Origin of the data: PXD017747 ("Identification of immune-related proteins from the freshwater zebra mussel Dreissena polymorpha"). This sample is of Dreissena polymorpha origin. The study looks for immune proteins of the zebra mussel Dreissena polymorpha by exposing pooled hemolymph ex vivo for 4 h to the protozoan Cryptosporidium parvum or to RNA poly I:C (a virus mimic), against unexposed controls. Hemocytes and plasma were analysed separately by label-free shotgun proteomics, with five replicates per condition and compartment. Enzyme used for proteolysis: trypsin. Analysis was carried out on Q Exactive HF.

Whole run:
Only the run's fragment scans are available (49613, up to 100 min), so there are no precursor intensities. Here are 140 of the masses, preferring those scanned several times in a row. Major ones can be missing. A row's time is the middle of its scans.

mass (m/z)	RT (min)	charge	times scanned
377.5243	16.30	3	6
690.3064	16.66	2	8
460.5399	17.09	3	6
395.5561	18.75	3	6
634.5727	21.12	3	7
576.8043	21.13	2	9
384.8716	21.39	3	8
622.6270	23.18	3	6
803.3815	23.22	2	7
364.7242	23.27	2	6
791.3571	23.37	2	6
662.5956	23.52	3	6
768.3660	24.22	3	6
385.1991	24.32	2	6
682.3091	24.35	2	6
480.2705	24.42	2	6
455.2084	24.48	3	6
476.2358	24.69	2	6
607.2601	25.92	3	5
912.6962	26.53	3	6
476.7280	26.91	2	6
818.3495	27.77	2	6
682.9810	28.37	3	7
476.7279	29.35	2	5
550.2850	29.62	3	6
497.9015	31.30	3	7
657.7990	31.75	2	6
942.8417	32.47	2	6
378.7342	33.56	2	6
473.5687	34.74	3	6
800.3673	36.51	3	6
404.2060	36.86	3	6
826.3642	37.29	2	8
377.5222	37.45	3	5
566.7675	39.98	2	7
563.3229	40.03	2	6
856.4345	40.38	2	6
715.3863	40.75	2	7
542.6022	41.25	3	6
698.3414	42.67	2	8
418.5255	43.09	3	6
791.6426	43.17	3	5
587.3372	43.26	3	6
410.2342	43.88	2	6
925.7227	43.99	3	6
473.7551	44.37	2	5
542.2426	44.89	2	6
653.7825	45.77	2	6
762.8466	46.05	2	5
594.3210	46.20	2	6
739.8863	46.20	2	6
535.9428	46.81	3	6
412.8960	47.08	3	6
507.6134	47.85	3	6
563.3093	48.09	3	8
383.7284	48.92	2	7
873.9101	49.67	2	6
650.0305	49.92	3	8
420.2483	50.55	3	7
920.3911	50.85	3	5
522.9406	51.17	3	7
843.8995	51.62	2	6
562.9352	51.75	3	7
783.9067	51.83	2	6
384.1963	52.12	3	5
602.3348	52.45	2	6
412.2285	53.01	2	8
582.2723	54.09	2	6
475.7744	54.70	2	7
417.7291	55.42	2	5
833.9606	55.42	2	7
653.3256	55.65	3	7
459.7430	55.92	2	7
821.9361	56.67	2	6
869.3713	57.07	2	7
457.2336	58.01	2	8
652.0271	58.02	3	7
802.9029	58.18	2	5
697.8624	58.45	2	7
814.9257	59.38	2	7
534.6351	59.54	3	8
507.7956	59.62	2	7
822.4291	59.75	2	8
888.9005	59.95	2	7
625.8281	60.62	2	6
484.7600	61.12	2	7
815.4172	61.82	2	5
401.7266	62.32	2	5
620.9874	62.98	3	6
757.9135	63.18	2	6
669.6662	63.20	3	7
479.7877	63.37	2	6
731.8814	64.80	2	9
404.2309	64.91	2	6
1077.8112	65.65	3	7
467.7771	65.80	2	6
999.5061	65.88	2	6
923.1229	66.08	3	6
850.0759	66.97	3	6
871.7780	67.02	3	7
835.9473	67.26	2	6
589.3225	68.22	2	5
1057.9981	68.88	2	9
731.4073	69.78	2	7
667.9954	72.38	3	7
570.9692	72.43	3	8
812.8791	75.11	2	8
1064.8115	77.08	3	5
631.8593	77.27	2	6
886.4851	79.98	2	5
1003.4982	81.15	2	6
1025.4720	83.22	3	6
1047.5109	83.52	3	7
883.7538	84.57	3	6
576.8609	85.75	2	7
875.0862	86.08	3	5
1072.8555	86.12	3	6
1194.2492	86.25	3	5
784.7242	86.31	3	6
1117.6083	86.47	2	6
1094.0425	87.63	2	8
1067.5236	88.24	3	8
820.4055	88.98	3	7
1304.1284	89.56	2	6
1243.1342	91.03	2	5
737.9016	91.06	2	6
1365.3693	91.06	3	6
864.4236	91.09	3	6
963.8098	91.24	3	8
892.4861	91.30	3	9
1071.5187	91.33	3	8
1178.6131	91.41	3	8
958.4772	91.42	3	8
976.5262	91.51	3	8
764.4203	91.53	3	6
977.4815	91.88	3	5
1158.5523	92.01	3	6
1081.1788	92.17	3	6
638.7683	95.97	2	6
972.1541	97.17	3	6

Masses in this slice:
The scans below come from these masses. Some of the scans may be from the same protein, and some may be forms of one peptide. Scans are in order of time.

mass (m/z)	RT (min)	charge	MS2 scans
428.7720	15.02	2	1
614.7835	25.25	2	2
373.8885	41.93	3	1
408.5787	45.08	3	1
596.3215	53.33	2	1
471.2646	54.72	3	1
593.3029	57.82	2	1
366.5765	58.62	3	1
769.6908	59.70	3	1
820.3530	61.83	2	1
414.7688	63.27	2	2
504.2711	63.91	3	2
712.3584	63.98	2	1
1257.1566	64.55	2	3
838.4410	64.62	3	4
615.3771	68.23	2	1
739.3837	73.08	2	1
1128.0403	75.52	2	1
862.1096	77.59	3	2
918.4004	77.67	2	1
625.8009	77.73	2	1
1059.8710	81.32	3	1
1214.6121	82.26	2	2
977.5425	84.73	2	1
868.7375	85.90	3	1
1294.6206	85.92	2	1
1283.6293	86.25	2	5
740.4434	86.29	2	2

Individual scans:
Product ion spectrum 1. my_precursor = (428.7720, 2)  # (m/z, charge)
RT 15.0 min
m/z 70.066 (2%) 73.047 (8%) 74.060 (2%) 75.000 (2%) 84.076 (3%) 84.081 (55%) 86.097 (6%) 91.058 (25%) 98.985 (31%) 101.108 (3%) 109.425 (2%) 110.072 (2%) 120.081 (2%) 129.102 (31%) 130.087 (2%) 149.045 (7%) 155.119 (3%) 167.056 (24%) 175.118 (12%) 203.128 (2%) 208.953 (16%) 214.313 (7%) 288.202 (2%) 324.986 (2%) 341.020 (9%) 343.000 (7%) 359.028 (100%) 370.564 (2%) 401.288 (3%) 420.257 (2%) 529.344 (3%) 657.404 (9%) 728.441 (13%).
Best hit: KAQQLIR - very likely
Ion assignments:
| m/z | ion |
|---|---|
| 175.118 | y_1 |
| 288.202 | y_2 |
| 401.288 | y_3 |
| 529.344 | y_4 |
| 657.404 | y_5 |
| 728.441 | y_6 |
| 101.108 | a_1 |
| 420.257 | parent-NH3²⁺ |
| 84.081 | K-NH3 immonium |
| 86.097 | L/I immonium |

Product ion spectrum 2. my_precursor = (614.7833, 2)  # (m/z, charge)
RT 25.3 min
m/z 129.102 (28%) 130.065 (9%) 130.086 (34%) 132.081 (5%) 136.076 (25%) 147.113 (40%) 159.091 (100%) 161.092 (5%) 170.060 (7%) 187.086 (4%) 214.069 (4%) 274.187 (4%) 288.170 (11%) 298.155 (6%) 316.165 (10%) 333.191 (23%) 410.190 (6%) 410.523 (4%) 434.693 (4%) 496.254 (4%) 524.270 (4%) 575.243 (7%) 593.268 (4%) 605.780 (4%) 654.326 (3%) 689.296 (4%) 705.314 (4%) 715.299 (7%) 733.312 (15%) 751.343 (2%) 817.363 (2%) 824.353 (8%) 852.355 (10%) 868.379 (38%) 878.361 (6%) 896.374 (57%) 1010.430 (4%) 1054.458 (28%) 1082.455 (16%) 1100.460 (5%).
Best hit: TSDRDGTYWK - very likely
Ion assignments:
| m/z | ion |
|---|---|
| 147.113 | y_1 |
| 333.191 | y_2 |
| 496.254 | y_3 |
| 654.326 | y_5 |
| 575.243 | b_5 |
| 733.312 | b_7 |
| 896.374 | b_8 |
| 1082.455 | b_9 |
| 129.102 | y_1-H2O |
| 130.086 | y_1-NH3 |
| 316.165 | y_2-NH3 |
| 751.343 | y_6-H2O |
| 715.299 | b_7-H2O |
| 878.361 | b_8-H2O |
| 161.092 | a_2 |
| 705.314 | a_7 |
| 868.379 | a_8 |
| 1054.458 | a_9 |
| 605.780 | parent-H2O²⁺ |
| 136.076 | Y immonium |
| 159.091 | W immonium |

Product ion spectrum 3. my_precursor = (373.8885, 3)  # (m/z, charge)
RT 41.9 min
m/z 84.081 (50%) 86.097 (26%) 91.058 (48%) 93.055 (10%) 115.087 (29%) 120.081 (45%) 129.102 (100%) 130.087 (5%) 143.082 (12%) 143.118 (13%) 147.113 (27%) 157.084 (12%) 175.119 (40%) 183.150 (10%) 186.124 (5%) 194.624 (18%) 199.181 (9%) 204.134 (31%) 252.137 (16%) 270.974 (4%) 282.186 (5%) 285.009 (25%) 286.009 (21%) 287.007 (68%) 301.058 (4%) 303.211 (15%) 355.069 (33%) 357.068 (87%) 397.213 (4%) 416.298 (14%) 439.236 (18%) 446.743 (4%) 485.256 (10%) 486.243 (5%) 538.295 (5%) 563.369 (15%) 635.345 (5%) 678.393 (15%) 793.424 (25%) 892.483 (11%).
Best hit: VKVDDFLKR - near certain
Ion assignments:
| m/z | ion |
|---|---|
| 175.119 | y_1 |
| 303.211 | y_2 |
| 416.298 | y_3 |
| 563.369 | y_4 |
| 282.186 | y_4²⁺ |
| 678.393 | y_5 |
| 793.424 | y_6 |
| 397.213 | y_6²⁺ |
| 892.483 | y_7 |
| 446.743 | y_7²⁺ |
| 84.081 | K-NH3 immonium |
| 86.097 | L/I immonium |
| 120.081 | F immonium |

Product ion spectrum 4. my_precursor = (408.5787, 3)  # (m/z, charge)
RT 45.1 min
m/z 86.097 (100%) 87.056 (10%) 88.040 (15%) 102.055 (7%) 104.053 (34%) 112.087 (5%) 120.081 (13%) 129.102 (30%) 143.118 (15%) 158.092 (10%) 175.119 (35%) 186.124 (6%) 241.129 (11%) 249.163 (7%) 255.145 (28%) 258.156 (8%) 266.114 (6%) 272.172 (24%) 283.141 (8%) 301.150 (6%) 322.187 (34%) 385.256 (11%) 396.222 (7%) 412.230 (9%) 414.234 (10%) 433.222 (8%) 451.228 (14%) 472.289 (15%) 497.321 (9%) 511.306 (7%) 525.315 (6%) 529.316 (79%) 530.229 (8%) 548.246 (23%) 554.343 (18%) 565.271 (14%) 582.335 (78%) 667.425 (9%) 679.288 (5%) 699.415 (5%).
Best hit: TRPGLGIGSLPR - near certain
Ion assignments:
| m/z | ion |
|---|---|
| 175.119 | y_1 |
| 272.172 | y_2 |
| 385.256 | y_3 |
| 472.289 | y_4 |
| 699.415 | y_7 |
| 258.156 | b_2 |
| 412.230 | b_4 |
| 525.315 | b_5 |
| 582.335 | b_6 |
| 158.092 | y_1-NH3 |
| 255.145 | y_2-NH3 |
| 241.129 | b_2-NH3 |
| 497.321 | a_5 |
| 554.343 | a_6 |
| 86.097 | L/I immonium |
| 112.087 | R-NH3 immonium |

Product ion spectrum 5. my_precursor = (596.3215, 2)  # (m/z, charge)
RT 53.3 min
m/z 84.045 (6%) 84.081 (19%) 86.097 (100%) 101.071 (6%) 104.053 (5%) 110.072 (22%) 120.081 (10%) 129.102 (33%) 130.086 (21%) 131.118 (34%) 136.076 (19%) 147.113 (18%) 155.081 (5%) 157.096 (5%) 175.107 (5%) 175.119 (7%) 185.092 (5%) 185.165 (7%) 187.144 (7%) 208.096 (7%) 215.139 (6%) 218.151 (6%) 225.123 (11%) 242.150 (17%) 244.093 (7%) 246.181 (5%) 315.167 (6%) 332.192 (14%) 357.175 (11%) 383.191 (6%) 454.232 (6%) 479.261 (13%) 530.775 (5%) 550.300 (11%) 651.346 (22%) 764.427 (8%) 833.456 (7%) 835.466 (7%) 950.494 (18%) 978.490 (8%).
Best hit: LQDAITAFNAK - near certain
Ion assignments:
| m/z | ion |
|---|---|
| 147.113 | y_1 |
| 218.151 | y_2 |
| 332.192 | y_3 |
| 479.261 | y_4 |
| 550.300 | y_5 |
| 651.346 | y_6 |
| 764.427 | y_7 |
| 835.466 | y_8 |
| 950.494 | y_9 |
| 242.150 | b_2 |
| 357.175 | b_3 |
| 129.102 | y_1-H2O |
| 130.086 | y_1-NH3 |
| 315.167 | y_3-NH3 |
| 530.775 | y_10-H2O²⁺ |
| 225.123 | b_2-NH3 |
| 187.144 | internal IT-CO |
| 215.139 | internal IT |
| 244.093 | internal QD |
| 84.045 | Q-NH3 immonium |
| 84.081 | K-NH3 immonium |
| 86.097 | L/I immonium |
| 101.071 | Q immonium |
| 120.081 | F immonium |

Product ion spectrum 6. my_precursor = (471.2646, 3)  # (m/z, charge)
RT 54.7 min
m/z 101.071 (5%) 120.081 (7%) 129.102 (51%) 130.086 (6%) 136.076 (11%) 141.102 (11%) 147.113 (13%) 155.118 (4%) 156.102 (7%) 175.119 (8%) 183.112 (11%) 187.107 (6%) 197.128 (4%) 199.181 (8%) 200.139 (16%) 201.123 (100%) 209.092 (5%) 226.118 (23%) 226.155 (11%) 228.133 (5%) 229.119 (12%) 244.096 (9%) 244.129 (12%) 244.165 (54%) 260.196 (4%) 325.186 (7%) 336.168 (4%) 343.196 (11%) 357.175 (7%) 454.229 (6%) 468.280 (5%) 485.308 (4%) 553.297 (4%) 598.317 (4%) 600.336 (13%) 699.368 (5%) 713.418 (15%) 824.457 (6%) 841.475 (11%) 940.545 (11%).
Best hit: DLDKVQIDQLPK - near certain
Ion assignments:
| m/z | ion |
|---|---|
| 147.113 | y_1 |
| 244.165 | y_2 |
| 485.308 | y_4 |
| 600.336 | y_5 |
| 713.418 | y_6 |
| 841.475 | y_7 |
| 940.545 | y_8 |
| 229.119 | b_2 |
| 699.368 | b_6 |
| 129.102 | y_1-H2O |
| 130.086 | y_1-NH3 |
| 226.155 | y_2-H2O |
| 468.280 | y_4-NH3 |
| 824.457 | y_7-NH3 |
| 454.229 | b_4-H2O |
| 553.297 | b_5-H2O |
| 201.123 | a_2 |
| 200.139 | internal VQ-CO |
| 228.133 | internal VQ |
| 244.129 | internal DK |
| 343.196 | internal DKV |
| 357.175 | internal QID |
| 101.071 | Q immonium |

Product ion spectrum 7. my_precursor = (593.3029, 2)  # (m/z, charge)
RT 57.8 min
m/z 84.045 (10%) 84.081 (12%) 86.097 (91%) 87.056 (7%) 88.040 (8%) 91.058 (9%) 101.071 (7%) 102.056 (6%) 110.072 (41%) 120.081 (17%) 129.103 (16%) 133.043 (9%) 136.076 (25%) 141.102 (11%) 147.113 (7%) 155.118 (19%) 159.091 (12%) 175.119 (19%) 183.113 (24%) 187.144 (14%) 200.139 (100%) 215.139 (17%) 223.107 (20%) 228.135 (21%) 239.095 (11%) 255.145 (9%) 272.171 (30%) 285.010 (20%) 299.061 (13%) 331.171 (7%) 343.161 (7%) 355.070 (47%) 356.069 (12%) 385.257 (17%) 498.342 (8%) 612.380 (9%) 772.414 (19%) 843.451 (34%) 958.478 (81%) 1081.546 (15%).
Best hit: NIDAC(+57.02)NILPR - very likely
Ion assignments:
| m/z | ion |
|---|---|
| 175.119 | y_1 |
| 272.171 | y_2 |
| 385.257 | y_3 |
| 498.342 | y_4 |
| 612.380 | y_5 |
| 772.414 | y_6 |
| 843.451 | y_7 |
| 958.478 | y_8 |
| 228.135 | b_2 |
| 343.161 | b_3 |
| 255.145 | y_2-NH3 |
| 87.056 | a_1 |
| 200.139 | a_2 |
| 86.097 | L/I immonium |
| 88.040 | D immonium |
| 133.043 | C(cam) immonium |

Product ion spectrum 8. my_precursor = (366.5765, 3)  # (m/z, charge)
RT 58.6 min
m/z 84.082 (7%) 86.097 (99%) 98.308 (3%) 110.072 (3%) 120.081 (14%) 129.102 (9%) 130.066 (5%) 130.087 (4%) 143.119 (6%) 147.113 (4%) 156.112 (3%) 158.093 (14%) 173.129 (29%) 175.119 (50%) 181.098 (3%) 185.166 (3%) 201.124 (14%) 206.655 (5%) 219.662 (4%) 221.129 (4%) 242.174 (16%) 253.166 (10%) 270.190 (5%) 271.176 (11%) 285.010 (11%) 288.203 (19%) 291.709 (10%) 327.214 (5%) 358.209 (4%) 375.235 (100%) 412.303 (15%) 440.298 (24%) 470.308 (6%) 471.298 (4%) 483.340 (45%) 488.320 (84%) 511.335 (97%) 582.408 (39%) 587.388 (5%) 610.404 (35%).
Best hit: LRGLAVLSLR - near certain
Ion assignments:
| m/z | ion |
|---|---|
| 175.119 | y_1 |
| 288.203 | y_2 |
| 375.235 | y_3 |
| 488.320 | y_4 |
| 587.388 | y_5 |
| 270.190 | b_2 |
| 327.214 | b_3 |
| 440.298 | b_4 |
| 511.335 | b_5 |
| 610.404 | b_6 |
| 158.093 | y_1-NH3 |
| 271.176 | y_2-NH3 |
| 358.209 | y_3-NH3 |
| 470.308 | y_4-H2O |
| 253.166 | b_2-NH3 |
| 412.303 | a_4 |
| 483.340 | a_5 |
| 582.408 | a_6 |
| 173.129 | internal LS-CO |
| 201.124 | internal LS |
| 86.097 | L/I immonium |

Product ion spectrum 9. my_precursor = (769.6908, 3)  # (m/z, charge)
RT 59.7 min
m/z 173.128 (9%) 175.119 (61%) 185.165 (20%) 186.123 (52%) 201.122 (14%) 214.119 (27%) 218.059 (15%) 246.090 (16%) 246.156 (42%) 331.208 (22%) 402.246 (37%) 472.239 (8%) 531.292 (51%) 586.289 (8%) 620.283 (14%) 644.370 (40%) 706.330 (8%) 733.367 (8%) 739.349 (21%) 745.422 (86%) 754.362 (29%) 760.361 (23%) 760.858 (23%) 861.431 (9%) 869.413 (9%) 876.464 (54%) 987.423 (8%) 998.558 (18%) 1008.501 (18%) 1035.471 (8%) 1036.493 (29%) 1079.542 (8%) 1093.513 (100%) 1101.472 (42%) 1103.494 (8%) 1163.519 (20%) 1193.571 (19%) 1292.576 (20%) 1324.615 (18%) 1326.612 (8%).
Best hit: IKDDPTSDDNIGC(+57.02)MTLEAGVR - near certain
Ion assignments:
| m/z | ion |
|---|---|
| 175.119 | y_1 |
| 331.208 | y_3 |
| 402.246 | y_4 |
| 531.292 | y_5 |
| 644.370 | y_6 |
| 745.422 | y_7 |
| 876.464 | y_8 |
| 1036.493 | y_9 |
| 1093.513 | y_10 |
| 472.239 | b_4 |
| 987.423 | b_9 |
| 1101.472 | b_10 |
| 218.059 | internal GC(+57.02) |

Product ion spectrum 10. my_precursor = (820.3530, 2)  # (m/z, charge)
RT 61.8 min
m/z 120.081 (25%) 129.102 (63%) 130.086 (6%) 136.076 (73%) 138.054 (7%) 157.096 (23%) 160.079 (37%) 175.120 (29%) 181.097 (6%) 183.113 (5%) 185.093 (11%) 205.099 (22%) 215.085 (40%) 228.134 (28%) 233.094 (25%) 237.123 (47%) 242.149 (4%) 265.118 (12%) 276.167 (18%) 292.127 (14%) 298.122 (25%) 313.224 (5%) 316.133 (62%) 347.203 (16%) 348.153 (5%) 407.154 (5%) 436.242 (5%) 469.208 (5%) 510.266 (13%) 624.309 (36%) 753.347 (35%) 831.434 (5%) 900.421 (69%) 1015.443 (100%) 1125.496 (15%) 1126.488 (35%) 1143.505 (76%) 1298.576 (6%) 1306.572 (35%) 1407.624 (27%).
Best hit: MTTYQDFENYATR - near certain
Ion assignments:
| m/z | ion |
|---|---|
| 175.120 | y_1 |
| 276.167 | y_2 |
| 347.203 | y_3 |
| 510.266 | y_4 |
| 624.309 | y_5 |
| 753.347 | y_6 |
| 900.421 | y_7 |
| 1015.443 | y_8 |
| 1143.505 | y_9 |
| 1306.572 | y_10 |
| 1407.624 | y_11 |
| 233.094 | b_2 |
| 1125.496 | y_9-H2O |
| 1126.488 | y_9-NH3 |
| 215.085 | b_2-H2O |
| 316.133 | b_3-H2O |
| 205.099 | a_2 |
| 237.123 | internal TY-CO |
| 265.118 | internal TY |
| 292.127 | internal YQ |
| 407.154 | internal YQD |
| 120.081 | F immonium |
| 136.076 | Y immonium |

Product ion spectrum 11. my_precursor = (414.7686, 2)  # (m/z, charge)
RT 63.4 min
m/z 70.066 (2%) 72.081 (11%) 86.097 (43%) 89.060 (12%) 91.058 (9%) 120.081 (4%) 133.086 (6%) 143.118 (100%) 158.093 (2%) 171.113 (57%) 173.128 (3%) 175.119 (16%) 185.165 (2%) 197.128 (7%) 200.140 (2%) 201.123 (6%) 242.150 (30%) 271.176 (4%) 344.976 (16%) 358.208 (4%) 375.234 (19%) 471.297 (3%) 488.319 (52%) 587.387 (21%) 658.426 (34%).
Compared with scan 8, this peptide measures about 269.19 Da lighter. Shared peaks include that scan's y_1, y_3, y_4 and y_5. Shifted by that mass: that scan's b_4 to 171.113 (b_2 here), b_5 to 242.150 (b_3 here).
Best hit: GLAVLSLR - near certain
Ion assignments:
| m/z | ion |
|---|---|
| 175.119 | y_1 |
| 375.234 | y_3 |
| 488.319 | y_4 |
| 587.387 | y_5 |
| 658.426 | y_6 |
| 171.113 | b_2 |
| 242.150 | b_3 |
| 158.093 | y_1-NH3 |
| 271.176 | y_2-NH3 |
| 358.208 | y_3-NH3 |
| 471.297 | y_4-NH3 |
| 143.118 | a_2 |
| 173.128 | internal LS-CO |
| 201.123 | internal LS |
| 72.081 | V immonium |
| 86.097 | L/I immonium |

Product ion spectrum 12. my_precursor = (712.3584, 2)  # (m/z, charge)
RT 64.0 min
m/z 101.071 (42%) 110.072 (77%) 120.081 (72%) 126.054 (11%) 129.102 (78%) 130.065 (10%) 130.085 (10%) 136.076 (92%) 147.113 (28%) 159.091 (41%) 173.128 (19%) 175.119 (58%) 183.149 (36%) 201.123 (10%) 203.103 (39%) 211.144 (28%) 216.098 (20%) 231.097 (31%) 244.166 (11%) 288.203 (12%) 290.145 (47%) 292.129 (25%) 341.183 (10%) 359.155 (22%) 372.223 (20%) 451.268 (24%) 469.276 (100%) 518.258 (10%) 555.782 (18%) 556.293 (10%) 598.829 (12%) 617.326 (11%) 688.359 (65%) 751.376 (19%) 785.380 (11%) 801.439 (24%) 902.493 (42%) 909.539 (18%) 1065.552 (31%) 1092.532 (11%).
Best hit: TEQYTIAVLDDR - near certain
Ion assignments:
| m/z | ion |
|---|---|
| 175.119 | y_1 |
| 290.145 | y_2 |
| 518.258 | y_4 |
| 617.326 | y_5 |
| 688.359 | y_6 |
| 801.439 | y_7 |
| 902.493 | y_8 |
| 1065.552 | y_9 |
| 231.097 | b_2 |
| 359.155 | b_3 |
| 203.103 | a_2 |
| 101.071 | Q immonium |
| 136.076 | Y immonium |

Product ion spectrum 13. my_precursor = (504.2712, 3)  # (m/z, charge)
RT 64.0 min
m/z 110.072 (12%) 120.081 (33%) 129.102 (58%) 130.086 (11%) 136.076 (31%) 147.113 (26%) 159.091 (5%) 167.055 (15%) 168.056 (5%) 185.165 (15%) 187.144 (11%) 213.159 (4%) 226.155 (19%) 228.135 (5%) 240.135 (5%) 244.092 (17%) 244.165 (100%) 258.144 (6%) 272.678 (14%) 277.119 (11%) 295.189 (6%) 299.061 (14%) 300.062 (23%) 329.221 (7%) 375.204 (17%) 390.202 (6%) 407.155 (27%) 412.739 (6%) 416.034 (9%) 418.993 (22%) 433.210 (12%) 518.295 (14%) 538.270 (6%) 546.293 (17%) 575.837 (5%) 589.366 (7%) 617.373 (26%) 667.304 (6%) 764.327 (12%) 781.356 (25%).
Best hit: VKEFLINEYMPK - near certain
Ion assignments:
| m/z | ion |
|---|---|
| 147.113 | y_1 |
| 244.165 | y_2 |
| 375.204 | y_3 |
| 538.270 | y_4 |
| 667.304 | y_5 |
| 781.356 | y_6 |
| 617.373 | b_5 |
| 129.102 | y_1-H2O |
| 130.086 | y_1-NH3 |
| 226.155 | y_2-H2O |
| 764.327 | y_6-NH3 |
| 329.221 | a_3 |
| 589.366 | a_5 |
| 228.135 | internal IN |
| 240.135 | internal KE-H2O |
| 244.092 | internal NE |
| 258.144 | internal KE |
| 277.119 | internal EF |
| 390.202 | internal EFL |
| 407.155 | internal NEY |
| 518.295 | internal KEFL |
| 120.081 | F immonium |
| 136.076 | Y immonium |

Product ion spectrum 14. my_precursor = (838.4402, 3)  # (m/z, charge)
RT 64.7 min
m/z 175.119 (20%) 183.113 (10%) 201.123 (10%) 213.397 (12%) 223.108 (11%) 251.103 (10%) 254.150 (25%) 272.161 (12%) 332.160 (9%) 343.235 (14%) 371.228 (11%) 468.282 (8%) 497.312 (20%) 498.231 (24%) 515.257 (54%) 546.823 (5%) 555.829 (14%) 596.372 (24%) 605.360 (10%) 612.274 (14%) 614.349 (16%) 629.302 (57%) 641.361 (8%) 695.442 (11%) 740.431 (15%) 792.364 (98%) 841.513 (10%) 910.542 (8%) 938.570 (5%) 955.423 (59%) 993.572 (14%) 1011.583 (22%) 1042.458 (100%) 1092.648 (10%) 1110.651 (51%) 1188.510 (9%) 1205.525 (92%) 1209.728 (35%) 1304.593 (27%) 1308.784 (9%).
Best hit: ISAVSGVKPATVVVYSYYNPNER - near certain
Ion assignments:
| m/z | ion |
|---|---|
| 175.119 | y_1 |
| 515.257 | y_4 |
| 629.302 | y_5 |
| 792.364 | y_6 |
| 955.423 | y_7 |
| 1042.458 | y_8 |
| 1205.525 | y_9 |
| 1304.593 | y_10 |
| 201.123 | b_2 |
| 272.161 | b_3 |
| 371.228 | b_4 |
| 614.349 | b_7 |
| 910.542 | b_10 |
| 1011.583 | b_11 |
| 1110.651 | b_12 |
| 555.829 | b_12²⁺ |
| 1209.728 | b_13 |
| 605.360 | b_13²⁺ |
| 1308.784 | b_14 |
| 498.231 | y_4-NH3 |
| 612.274 | y_5-NH3 |
| 1188.510 | y_9-NH3 |
| 183.113 | b_2-H2O |
| 254.150 | b_3-H2O |
| 993.572 | b_11-H2O |
| 1092.648 | b_12-H2O |
| 546.823 | b_12-H2O²⁺ |
| 343.235 | a_4 |
| 223.108 | internal YS-CO |
| 251.103 | internal YS |
| 468.282 | internal PATVV |

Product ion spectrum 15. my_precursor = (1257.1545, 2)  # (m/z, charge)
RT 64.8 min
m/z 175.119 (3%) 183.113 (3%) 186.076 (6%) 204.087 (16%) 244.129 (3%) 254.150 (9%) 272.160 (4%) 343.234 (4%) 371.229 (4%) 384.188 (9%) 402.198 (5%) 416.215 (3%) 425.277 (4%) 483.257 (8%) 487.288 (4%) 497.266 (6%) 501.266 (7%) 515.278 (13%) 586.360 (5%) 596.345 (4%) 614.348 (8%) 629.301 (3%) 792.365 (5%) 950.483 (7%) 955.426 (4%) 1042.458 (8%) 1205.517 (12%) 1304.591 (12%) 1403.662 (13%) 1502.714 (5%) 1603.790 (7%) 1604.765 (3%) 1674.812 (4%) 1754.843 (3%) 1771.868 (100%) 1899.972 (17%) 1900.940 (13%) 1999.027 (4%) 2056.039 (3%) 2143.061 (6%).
Same neutral mass as scan 14, in a different charge state and at about the same time. Recurring here: scan 14's b_7, y_1, y_5, y_6, y_7, y_8, y_9 and y_10.
Best hit: ISAVSGVKPATVVVYSYYNPNER - near certain
Ion assignments:
| m/z | ion |
|---|---|
| 175.119 | y_1 |
| 629.301 | y_5 |
| 792.365 | y_6 |
| 955.426 | y_7 |
| 1042.458 | y_8 |
| 1205.517 | y_9 |
| 1304.591 | y_10 |
| 1403.662 | y_11 |
| 1502.714 | y_12 |
| 1603.790 | y_13 |
| 1674.812 | y_14 |
| 1771.868 | y_15 |
| 1899.972 | y_16 |
| 950.483 | y_16²⁺ |
| 2056.039 | y_18 |
| 2143.061 | y_19 |
| 272.160 | b_3 |
| 371.229 | b_4 |
| 515.278 | b_6 |
| 614.348 | b_7 |
| 1999.027 | b_19 |
| 1754.843 | y_15-NH3 |
| 183.113 | b_2-H2O |
| 254.150 | b_3-H2O |
| 497.266 | b_6-H2O |
| 596.345 | b_7-H2O |
| 343.234 | a_4 |
| 487.288 | a_6 |
| 244.129 | internal VSG |

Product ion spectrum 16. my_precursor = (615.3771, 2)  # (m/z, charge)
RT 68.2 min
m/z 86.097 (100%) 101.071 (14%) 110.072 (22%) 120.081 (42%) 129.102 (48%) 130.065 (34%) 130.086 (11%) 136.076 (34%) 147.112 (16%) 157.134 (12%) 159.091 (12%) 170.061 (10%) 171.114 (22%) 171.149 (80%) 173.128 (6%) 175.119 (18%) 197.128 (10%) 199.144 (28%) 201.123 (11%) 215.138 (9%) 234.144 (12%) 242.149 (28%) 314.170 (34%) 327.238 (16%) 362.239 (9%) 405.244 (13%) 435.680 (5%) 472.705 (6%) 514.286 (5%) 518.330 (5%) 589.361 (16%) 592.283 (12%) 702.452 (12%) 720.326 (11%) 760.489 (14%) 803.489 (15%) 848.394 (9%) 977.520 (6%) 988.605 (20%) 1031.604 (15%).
Best hit: VVDLTLAIK(+43.01)SK - very likely
Ion assignments:
| m/z | ion |
|---|---|
| 147.112 | y_1 |
| 234.144 | y_2 |
| 405.244 | y_3 |
| 518.330 | y_4 |
| 589.361 | y_5 |
| 702.452 | y_6 |
| 803.489 | y_7 |
| 1031.604 | y_9 |
| 199.144 | b_2 |
| 314.170 | b_3 |
| 129.102 | y_1-H2O |
| 130.086 | y_1-NH3 |
| 171.149 | a_2 |
| 197.128 | internal LT-H2O |
| 215.138 | internal LT |
| 86.097 | L/I immonium |

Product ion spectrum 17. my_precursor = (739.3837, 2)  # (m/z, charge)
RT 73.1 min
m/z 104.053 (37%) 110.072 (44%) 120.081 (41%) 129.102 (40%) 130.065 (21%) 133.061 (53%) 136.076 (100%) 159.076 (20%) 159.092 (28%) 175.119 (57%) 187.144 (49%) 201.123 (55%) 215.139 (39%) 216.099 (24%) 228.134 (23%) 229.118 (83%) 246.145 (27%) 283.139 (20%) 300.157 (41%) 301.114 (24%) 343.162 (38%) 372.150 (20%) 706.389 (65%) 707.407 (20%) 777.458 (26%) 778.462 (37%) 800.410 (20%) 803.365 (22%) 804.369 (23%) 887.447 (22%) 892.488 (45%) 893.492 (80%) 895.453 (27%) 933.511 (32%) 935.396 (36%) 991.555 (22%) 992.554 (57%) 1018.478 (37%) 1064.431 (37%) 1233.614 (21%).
Best hit: TGGVEKVESMLTLN - near certain
Ion assignments:
| m/z | ion |
|---|---|
| 133.061 | y_1 |
| 246.145 | y_2 |
| 159.076 | b_2 |
| 216.099 | b_3 |
| 800.410 | b_8 |
| 887.447 | b_9 |
| 1018.478 | b_10 |
| 228.134 | y_2-H2O |
| 229.118 | y_2-NH3 |
| 343.162 | internal GGVE |
| 104.053 | M immonium |

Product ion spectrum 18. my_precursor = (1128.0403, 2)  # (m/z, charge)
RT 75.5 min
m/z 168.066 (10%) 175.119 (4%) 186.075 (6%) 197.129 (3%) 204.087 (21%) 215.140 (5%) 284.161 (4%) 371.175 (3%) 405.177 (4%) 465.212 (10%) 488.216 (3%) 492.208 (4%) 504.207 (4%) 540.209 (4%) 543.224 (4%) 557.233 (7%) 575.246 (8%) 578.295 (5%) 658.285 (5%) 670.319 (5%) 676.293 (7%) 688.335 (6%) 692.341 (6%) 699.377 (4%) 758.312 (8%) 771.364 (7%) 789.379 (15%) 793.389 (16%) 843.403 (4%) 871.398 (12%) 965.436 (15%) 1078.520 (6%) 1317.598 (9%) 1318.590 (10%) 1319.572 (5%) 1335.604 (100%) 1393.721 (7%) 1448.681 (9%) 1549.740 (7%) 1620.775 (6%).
Best hit: ITSFGEATIPC(+57.02)IGDTNIGTC(+57.02)K - near certain
Ion assignments:
| m/z | ion |
|---|---|
| 465.212 | y_4 |
| 578.295 | y_5 |
| 692.341 | y_6 |
| 793.389 | y_7 |
| 965.436 | y_9 |
| 1078.520 | y_10 |
| 1335.604 | y_12 |
| 1448.681 | y_13 |
| 1549.740 | y_14 |
| 1620.775 | y_15 |
| 215.140 | b_2 |
| 1317.598 | y_12-H2O |
| 1318.590 | y_12-NH3 |
| 197.129 | b_2-H2O |
| 284.161 | b_3-H2O |
| 688.335 | b_7-H2O |
| 789.379 | b_8-H2O |
| 371.175 | internal IPC(+57.02) |
| 405.177 | internal FGEA |
| 543.224 | internal PC(+57.02)IGD |

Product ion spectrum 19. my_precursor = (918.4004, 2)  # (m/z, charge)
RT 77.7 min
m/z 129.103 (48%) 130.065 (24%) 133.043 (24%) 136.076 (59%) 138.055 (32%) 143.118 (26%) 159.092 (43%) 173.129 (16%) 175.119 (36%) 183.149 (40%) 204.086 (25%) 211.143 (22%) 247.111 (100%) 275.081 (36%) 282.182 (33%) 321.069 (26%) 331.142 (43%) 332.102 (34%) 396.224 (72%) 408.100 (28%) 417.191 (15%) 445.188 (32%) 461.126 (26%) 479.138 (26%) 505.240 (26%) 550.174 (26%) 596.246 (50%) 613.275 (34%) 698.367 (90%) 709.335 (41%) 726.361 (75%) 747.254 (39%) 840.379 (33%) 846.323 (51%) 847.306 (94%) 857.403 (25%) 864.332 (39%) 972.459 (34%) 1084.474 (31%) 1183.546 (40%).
Best hit: C(+57.02)C(+57.02)SAANTVPLANC(+57.02)GIMP - very likely
Ion assignments:
| m/z | ion |
|---|---|
| 247.111 | y_2 |
| 972.459 | y_9 |
| 321.069 | b_2 |
| 408.100 | b_3 |
| 479.138 | b_4 |
| 550.174 | b_5 |
| 864.332 | b_8 |
| 461.126 | b_4-H2O |
| 747.254 | b_7-H2O |
| 846.323 | b_8-H2O |
| 847.306 | b_8-NH3 |
| 133.043 | a_1 |
| 282.182 | internal PLA |
| 331.142 | internal C(+57.02)GI |
| 332.102 | internal NC(+57.02)G |
| 396.224 | internal PLAN |
| 445.188 | internal NC(+57.02)GI |
| 613.275 | internal PLANC(+57.02)G |

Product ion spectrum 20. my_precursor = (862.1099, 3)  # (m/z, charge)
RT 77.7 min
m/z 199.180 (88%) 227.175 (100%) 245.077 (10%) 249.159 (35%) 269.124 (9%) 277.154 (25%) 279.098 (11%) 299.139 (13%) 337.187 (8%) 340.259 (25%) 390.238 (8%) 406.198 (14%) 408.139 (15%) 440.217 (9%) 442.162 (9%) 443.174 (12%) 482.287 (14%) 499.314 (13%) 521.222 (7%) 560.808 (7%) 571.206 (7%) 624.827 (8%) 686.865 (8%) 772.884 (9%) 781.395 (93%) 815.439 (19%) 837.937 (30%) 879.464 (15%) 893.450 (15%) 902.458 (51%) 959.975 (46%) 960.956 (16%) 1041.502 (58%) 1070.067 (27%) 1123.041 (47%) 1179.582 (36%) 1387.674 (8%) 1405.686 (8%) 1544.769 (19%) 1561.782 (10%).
Best hit: LILYYDEIPSEEVC(+57.02)VYVPARR - very likely
Ion assignments:
| m/z | ion |
|---|---|
| 499.314 | y_4 |
| 624.827 | y_10²⁺ |
| 1561.782 | y_13 |
| 781.395 | y_13²⁺ |
| 837.937 | y_14²⁺ |
| 902.458 | y_15²⁺ |
| 959.975 | y_16²⁺ |
| 1041.502 | y_17²⁺ |
| 1123.041 | y_18²⁺ |
| 1179.582 | y_19²⁺ |
| 227.175 | b_2 |
| 340.259 | b_3 |
| 482.287 | y_4-NH3 |
| 1544.769 | y_13-NH3 |
| 772.884 | y_13-NH3²⁺ |
| 893.450 | y_15-H2O²⁺ |
| 199.180 | a_2 |
| 245.077 | internal DE |
| 249.159 | internal LY-CO |
| 277.154 | internal LY |
| 279.098 | internal YD |
| 390.238 | internal ILY |
| 408.139 | internal YDE |
| 440.217 | internal LYY |
| 442.162 | internal YYD |
| 443.174 | internal PSEE |
| 521.222 | internal YDEI |
| 571.206 | internal YYDE |

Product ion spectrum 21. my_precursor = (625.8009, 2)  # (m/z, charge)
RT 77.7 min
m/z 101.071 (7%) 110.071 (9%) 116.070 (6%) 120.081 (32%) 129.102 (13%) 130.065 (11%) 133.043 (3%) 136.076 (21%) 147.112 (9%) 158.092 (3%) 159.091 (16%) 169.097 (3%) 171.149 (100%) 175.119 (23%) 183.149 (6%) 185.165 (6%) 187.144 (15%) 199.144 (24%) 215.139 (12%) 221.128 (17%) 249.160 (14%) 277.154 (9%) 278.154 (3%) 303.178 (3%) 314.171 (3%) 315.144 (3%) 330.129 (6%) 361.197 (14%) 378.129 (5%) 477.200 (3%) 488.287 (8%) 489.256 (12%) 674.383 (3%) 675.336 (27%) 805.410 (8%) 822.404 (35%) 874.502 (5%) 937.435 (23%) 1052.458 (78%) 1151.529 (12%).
Best hit: VVDDFWQWR - near certain
Ion assignments:
| m/z | ion |
|---|---|
| 175.119 | y_1 |
| 361.197 | y_2 |
| 489.256 | y_3 |
| 675.336 | y_4 |
| 822.404 | y_5 |
| 937.435 | y_6 |
| 1052.458 | y_7 |
| 1151.529 | y_8 |
| 199.144 | b_2 |
| 314.171 | b_3 |
| 158.092 | y_1-NH3 |
| 171.149 | a_2 |
| 315.144 | internal WQ |
| 330.129 | internal VDD |
| 378.129 | internal DDF |
| 477.200 | internal VDDF |
| 101.071 | Q immonium |
| 120.081 | F immonium |
| 159.091 | W immonium |

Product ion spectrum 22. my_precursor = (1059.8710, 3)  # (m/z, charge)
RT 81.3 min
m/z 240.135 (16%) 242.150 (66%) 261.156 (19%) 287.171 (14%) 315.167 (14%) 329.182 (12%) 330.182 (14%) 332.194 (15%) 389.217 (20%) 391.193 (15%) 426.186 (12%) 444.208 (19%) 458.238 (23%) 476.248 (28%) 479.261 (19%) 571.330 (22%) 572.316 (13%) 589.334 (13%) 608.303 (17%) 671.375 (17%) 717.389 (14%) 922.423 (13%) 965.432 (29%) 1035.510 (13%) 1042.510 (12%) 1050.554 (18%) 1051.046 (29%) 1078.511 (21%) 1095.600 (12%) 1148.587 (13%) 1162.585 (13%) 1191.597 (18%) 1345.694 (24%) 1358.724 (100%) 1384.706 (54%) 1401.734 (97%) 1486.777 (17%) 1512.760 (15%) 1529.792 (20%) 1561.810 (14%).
Best hit: TGGVEKVESMLTLNSANHDVLQFVEFANK - very likely
Ion assignments:
| m/z | ion |
|---|---|
| 261.156 | y_2 |
| 332.194 | y_3 |
| 479.261 | y_4 |
| 240.135 | y_4²⁺ |
| 608.303 | y_5 |
| 1095.600 | y_9 |
| 315.167 | b_4 |
| 444.208 | b_5 |
| 671.375 | b_7 |
| 1345.694 | b_13 |
| 1162.585 | b_22²⁺ |
| 1529.792 | y_28-H2O²⁺ |
| 287.171 | a_4 |
| 329.182 | internal TLN |
| 389.217 | internal LQF |

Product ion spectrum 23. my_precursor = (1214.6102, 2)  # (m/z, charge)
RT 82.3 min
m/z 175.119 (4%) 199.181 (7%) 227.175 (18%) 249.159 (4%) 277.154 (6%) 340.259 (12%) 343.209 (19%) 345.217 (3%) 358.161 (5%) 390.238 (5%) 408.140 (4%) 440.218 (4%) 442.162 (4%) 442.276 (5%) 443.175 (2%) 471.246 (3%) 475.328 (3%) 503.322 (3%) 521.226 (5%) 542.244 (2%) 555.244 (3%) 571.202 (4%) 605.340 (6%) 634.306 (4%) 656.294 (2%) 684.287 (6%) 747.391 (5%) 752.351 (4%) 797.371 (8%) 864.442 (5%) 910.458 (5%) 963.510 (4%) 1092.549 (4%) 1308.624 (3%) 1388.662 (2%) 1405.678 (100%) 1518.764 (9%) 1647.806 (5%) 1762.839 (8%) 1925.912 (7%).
Compared with scan 20, the neutral mass is about 156.10 Da lighter. Shared peaks include that scan's b_2 and b_3. Moved by the same mass: that scan's y_4 to 343.209 (y_3 here), y_13 to 1405.678 (y_12 here).
Best hit: LILYYDEIPSEEVC(+57.02)VYVPAR - near certain
Ion assignments:
| m/z | ion |
|---|---|
| 175.119 | y_1 |
| 343.209 | y_3 |
| 442.276 | y_4 |
| 605.340 | y_5 |
| 864.442 | y_7 |
| 963.510 | y_8 |
| 1092.549 | y_9 |
| 1308.624 | y_11 |
| 1405.678 | y_12 |
| 1518.764 | y_13 |
| 1647.806 | y_14 |
| 1762.839 | y_15 |
| 227.175 | b_2 |
| 340.259 | b_3 |
| 503.322 | b_4 |
| 910.458 | b_7 |
| 1388.662 | y_12-NH3 |
| 199.181 | a_2 |
| 475.328 | a_4 |
| 249.159 | internal LY-CO |
| 277.154 | internal LY |
| 358.161 | internal DEI |
| 390.238 | internal ILY |
| 408.140 | internal YDE |
| 440.218 | internal LYY |
| 442.162 | internal YYD |
| 443.175 | internal PSEE |
| 521.226 | internal YDEI |
| 542.244 | internal PSEEV |
| 555.244 | internal LYYD |
| 571.202 | internal YYDE |

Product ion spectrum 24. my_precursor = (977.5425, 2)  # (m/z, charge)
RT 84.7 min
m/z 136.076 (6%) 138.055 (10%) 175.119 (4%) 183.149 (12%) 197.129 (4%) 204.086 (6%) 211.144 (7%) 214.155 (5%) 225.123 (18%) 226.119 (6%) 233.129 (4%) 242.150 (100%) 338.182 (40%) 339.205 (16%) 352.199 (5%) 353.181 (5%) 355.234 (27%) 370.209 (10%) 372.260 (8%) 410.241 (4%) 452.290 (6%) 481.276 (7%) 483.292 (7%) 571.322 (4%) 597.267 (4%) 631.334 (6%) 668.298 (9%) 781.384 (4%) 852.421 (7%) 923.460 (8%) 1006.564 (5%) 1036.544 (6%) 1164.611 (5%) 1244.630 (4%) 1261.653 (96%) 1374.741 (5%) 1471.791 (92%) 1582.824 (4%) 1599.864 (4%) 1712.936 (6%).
Best hit: IQLQPIPGALAAIASGDYR - near certain
Ion assignments:
| m/z | ion |
|---|---|
| 175.119 | y_1 |
| 338.182 | y_2 |
| 597.267 | y_5 |
| 668.298 | y_6 |
| 781.384 | y_7 |
| 852.421 | y_8 |
| 923.460 | y_9 |
| 1036.544 | y_10 |
| 1164.611 | y_12 |
| 1261.653 | y_13 |
| 631.334 | y_13²⁺ |
| 1374.741 | y_14 |
| 1471.791 | y_15 |
| 1599.864 | y_16 |
| 1712.936 | y_17 |
| 242.150 | b_2 |
| 355.234 | b_3 |
| 483.292 | b_4 |
| 1244.630 | y_13-NH3 |
| 1582.824 | y_16-NH3 |
| 225.123 | b_2-NH3 |
| 214.155 | a_2 |
| 183.149 | internal PI-CO |
| 211.144 | internal PI |
| 226.119 | internal QP |
| 339.205 | internal LQP |
| 370.209 | internal QLQ |
| 410.241 | internal PGALA |
| 452.290 | internal LQPI |
| 481.276 | internal PGALAA |
| 136.076 | Y immonium |

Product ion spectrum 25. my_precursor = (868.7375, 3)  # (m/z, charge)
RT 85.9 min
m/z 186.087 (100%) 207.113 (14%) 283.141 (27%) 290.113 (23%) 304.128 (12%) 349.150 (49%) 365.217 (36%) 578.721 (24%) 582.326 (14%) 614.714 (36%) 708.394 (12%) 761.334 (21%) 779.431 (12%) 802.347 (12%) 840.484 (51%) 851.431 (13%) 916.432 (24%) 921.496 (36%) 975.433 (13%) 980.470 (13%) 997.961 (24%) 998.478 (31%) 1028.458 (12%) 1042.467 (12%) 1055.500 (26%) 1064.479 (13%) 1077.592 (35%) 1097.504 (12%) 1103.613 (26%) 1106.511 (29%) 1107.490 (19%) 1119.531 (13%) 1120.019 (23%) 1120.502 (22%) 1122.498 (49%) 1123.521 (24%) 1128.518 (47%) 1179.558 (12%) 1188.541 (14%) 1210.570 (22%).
Best hit: NAYGGFYSSQDTVVGLQALTEFAK, carrying a calcium ion in place of two protons (+37.947 Da) at an undetermined site - toss-up
Ion assignments:
| m/z | ion |
|---|---|
| 365.217 | y_3 |
| 708.394 | y_6 |
| 779.431 | y_7 |
| 1077.592 | y_10 |
| 916.432 | y_17²⁺ |
| 997.961 | y_18²⁺ |
| 1128.518 | y_21²⁺ |
| 186.087 | b_2 |
| 349.150 | b_3 |
| 1119.531 | y_21-H2O²⁺ |
| 1120.019 | y_21-NH3²⁺ |

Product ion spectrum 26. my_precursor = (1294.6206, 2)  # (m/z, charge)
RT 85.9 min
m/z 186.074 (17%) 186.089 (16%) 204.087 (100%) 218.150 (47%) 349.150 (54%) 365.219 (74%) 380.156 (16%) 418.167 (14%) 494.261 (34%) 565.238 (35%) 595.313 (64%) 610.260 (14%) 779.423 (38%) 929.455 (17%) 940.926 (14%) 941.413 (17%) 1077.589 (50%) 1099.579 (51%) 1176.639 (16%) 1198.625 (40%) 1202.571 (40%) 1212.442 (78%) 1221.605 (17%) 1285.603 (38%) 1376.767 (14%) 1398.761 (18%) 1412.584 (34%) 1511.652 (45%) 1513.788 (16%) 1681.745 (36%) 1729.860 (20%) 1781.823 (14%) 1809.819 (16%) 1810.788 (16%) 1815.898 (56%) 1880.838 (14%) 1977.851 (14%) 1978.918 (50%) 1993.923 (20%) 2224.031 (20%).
Best hit: NAYGGFYSSQDTVVGLQALTEFAK with a sodium ion in place of a proton (+21.982 Da) (unlocalised) - very likely
Ion assignments:
| m/z | ion |
|---|---|
| 218.150 | y_2 |
| 365.219 | y_3 |
| 494.261 | y_4 |
| 595.313 | y_5 |
| 779.423 | y_7 |
| 1077.589 | y_10 |
| 1176.639 | y_11 |
| 1376.767 | y_13 |
| 1513.788 | y_14 |
| 1815.898 | y_17 |
| 186.089 | b_2 |
| 349.150 | b_3 |
| 610.260 | b_6 |
| 1212.442 | b_11 |
| 1412.584 | b_13 |
| 1511.652 | b_14 |
| 1681.745 | b_16 |
| 1809.819 | b_17 |
| 1880.838 | b_18 |
| 1993.923 | b_19 |
| 2224.031 | b_21 |
| 1285.603 | parent-H2O²⁺ |

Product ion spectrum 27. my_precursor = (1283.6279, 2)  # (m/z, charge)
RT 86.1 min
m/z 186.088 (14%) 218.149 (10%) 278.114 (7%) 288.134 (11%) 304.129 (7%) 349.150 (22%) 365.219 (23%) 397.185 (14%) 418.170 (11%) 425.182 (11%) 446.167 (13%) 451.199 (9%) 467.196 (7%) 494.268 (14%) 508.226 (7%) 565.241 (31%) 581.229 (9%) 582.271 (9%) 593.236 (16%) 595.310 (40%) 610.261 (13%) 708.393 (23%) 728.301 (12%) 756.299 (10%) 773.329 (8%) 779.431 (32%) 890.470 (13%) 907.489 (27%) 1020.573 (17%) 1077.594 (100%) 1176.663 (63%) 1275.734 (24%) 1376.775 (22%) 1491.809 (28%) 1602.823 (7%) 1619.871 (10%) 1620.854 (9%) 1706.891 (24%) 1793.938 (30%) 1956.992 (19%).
Compared with scan 26, the neutral mass is about 21.99 Da lighter. Recurring here: that scan's b_6, y_2, y_3, y_5, y_7, y_10, y_11 and y_13. Moved by the same mass: that scan's y_14 to 1491.809, y_17 to 1793.938.
Best hit: NAYGGFYSSQDTVVGLQALTEFAK - near certain
Ion assignments:
| m/z | ion |
|---|---|
| 218.149 | y_2 |
| 365.219 | y_3 |
| 595.310 | y_5 |
| 708.393 | y_6 |
| 779.431 | y_7 |
| 907.489 | y_8 |
| 1020.573 | y_9 |
| 1077.594 | y_10 |
| 1176.663 | y_11 |
| 1275.734 | y_12 |
| 1376.775 | y_13 |
| 1491.809 | y_14 |
| 1619.871 | y_15 |
| 1706.891 | y_16 |
| 1793.938 | y_17 |
| 1956.992 | y_18 |
| 186.088 | b_2 |
| 349.150 | b_3 |
| 610.261 | b_6 |
| 773.329 | b_7 |
| 890.470 | y_8-NH3 |
| 446.167 | b_5-NH3 |
| 593.236 | b_6-NH3 |
| 756.299 | b_7-NH3 |
| 582.271 | a_6 |
| 278.114 | internal YGG |
| 425.182 | internal YGGF |

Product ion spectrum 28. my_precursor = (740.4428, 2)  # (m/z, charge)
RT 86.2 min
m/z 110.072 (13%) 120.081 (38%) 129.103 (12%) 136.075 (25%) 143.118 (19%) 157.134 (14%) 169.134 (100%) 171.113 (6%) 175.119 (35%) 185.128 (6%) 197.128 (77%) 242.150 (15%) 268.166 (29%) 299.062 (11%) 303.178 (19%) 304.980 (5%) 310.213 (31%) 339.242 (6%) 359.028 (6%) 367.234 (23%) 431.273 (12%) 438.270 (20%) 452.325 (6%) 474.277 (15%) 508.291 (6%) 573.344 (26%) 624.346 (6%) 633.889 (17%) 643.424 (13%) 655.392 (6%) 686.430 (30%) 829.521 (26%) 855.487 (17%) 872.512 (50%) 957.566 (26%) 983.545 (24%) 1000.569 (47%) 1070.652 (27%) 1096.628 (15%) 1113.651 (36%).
Best hit: GLPVLQWLVK(+43.01)QR - very likely
Ion assignments:
| m/z | ion |
|---|---|
| 175.119 | y_1 |
| 303.178 | y_2 |
| 474.277 | y_3 |
| 573.344 | y_4 |
| 686.430 | y_5 |
| 872.512 | y_6 |
| 1000.569 | y_7 |
| 1113.651 | y_8 |
| 655.392 | y_10²⁺ |
| 171.113 | b_2 |
| 268.166 | b_3 |
| 367.234 | b_4 |
| 855.487 | y_6-NH3 |
| 983.545 | y_7-NH3 |
| 1096.628 | y_8-NH3 |
| 143.118 | a_2 |
| 169.134 | internal PV-CO |
| 197.128 | internal PV |
| 242.150 | internal LQ |
| 310.213 | internal LPV |
| 438.270 | internal PVLQ |
| 624.346 | internal PVLQW |

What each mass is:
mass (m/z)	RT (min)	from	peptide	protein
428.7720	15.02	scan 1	KAQQLIR	DUF885 domain-containing protein (A0A9D4G8J4)
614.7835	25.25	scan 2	TSDRDGTYWK	Alpha-macroglobulin receptor-binding domain-containing protein (A0A9D4K9B6)
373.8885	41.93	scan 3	VKVDDFLKR	DUF885 domain-containing protein (A0A9D4G8J4)
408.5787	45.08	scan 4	TRPGLGIGSLPR	DUF885 domain-containing protein (A0A9D4G8J4)
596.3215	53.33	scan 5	LQDAITAFNAK	DUF885 domain-containing protein (A0A9D4G8J4)
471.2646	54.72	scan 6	DLDKVQIDQLPK	DUF885 domain-containing protein (A0A9D4G8J4)
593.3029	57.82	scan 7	NIDAC(+57.02)NILPR	MD-2-related lipid-recognition domain-containing protein (A0A9D4BYM7)
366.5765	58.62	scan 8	LRGLAVLSLR	DUF885 domain-containing protein (A0A9D4G8J4)
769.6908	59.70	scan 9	IKDDPTSDDNIGC(+57.02)MTLEAGVR	MD-2-related lipid-recognition domain-containing protein (A0A9D4BYM7)
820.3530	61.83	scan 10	MTTYQDFENYATR	DUF885 domain-containing protein (A0A9D4G8J4)
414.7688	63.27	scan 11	GLAVLSLR	DUF885 domain-containing protein (A0A9D4G8J4)
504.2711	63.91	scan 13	VKEFLINEYMPK	DUF885 domain-containing protein (A0A9D4G8J4)
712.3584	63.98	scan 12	TEQYTIAVLDDR	DUF885 domain-containing protein (A0A9D4G8J4)
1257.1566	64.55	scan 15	ISAVSGVKPATVVVYSYYNPNER	Alpha-macroglobulin receptor-binding domain-containing protein (A0A9D4K9B6)
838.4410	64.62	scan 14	ISAVSGVKPATVVVYSYYNPNER	Alpha-macroglobulin receptor-binding domain-containing protein (A0A9D4K9B6)
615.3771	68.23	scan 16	VVDLTLAIK(+43.01)SK	Alpha-macroglobulin receptor-binding domain-containing protein (A0A9D4K9B6)
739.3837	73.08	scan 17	TGGVEKVESMLTLN	Alpha-macroglobulin receptor-binding domain-containing protein (A0A9D4K9B6)
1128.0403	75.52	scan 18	ITSFGEATIPC(+57.02)IGDTNIGTC(+57.02)K	MD-2-related lipid-recognition domain-containing protein (A0A9D4BYM7)
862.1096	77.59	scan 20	LILYYDEIPSEEVC(+57.02)VYVPARR	Alpha-macroglobulin receptor-binding domain-containing protein (A0A9D4K9B6)
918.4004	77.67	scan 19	C(+57.02)C(+57.02)SAANTVPLANC(+57.02)GIMP	Alpha-macroglobulin receptor-binding domain-containing protein (A0A9D4K9B6)
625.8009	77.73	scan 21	VVDDFWQWR	DUF885 domain-containing protein (A0A9D4G8J4)
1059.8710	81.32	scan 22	TGGVEKVESMLTLNSANHDVLQFVEFANK	Alpha-macroglobulin receptor-binding domain-containing protein (A0A9D4K9B6)
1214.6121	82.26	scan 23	LILYYDEIPSEEVC(+57.02)VYVPAR	Alpha-macroglobulin receptor-binding domain-containing protein (A0A9D4K9B6)
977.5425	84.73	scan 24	IQLQPIPGALAAIASGDYR	MD-2-related lipid-recognition domain-containing protein (A0A9D4BYM7)
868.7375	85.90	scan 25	NAYGGFYSSQDTVVGLQALTEFAK with a calcium ion in place of two protons (+37.947 Da); the site is not settled (only a guess)	Alpha-macroglobulin receptor-binding domain-containing protein (A0A9D4K9B6), if the peptide is right
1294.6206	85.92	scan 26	NAYGGFYSSQDTVVGLQALTEFAK, carrying a sodium ion in place of a proton (+21.982 Da) at an undetermined site	Alpha-macroglobulin receptor-binding domain-containing protein (A0A9D4K9B6)
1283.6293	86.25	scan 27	NAYGGFYSSQDTVVGLQALTEFAK	Alpha-macroglobulin receptor-binding domain-containing protein (A0A9D4K9B6)
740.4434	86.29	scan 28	GLPVLQWLVK(+43.01)QR	Alpha-macroglobulin receptor-binding domain-containing protein (A0A9D4K9B6)

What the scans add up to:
- Scans 1, 3, 4, 5, 6, 8, 10, 11, 12, 13 and 21: 11 peptides of DUF885 domain-containing protein (DPMN_139419, A0A9D4G8J4). These scans cover residues 29-37, 57-68, 71-89, 138-150, 221-230, 638-646, 791-801 and 805-828 of its 1042 residues.
- Scans 2, 14, 15, 16, 17, 19, 20, 22, 23, 26, 27 and 28: 10 peptides of Alpha-macroglobulin receptor-binding domain-containing protein (DPMN_108714, A0A9D4K9B6). These scans cover residues 36-45, 73-108, 114-153, 251-294 and 316-332 of its 332 residues. Scan 25 may belong here too.
- Scans 7, 9, 18 and 24: 4 peptides of MD-2-related lipid-recognition domain-containing protein (DPMN_073217, A0A9D4BYM7). These scans cover residues 74-104, 148-166 and 171-191 of its 200 residues.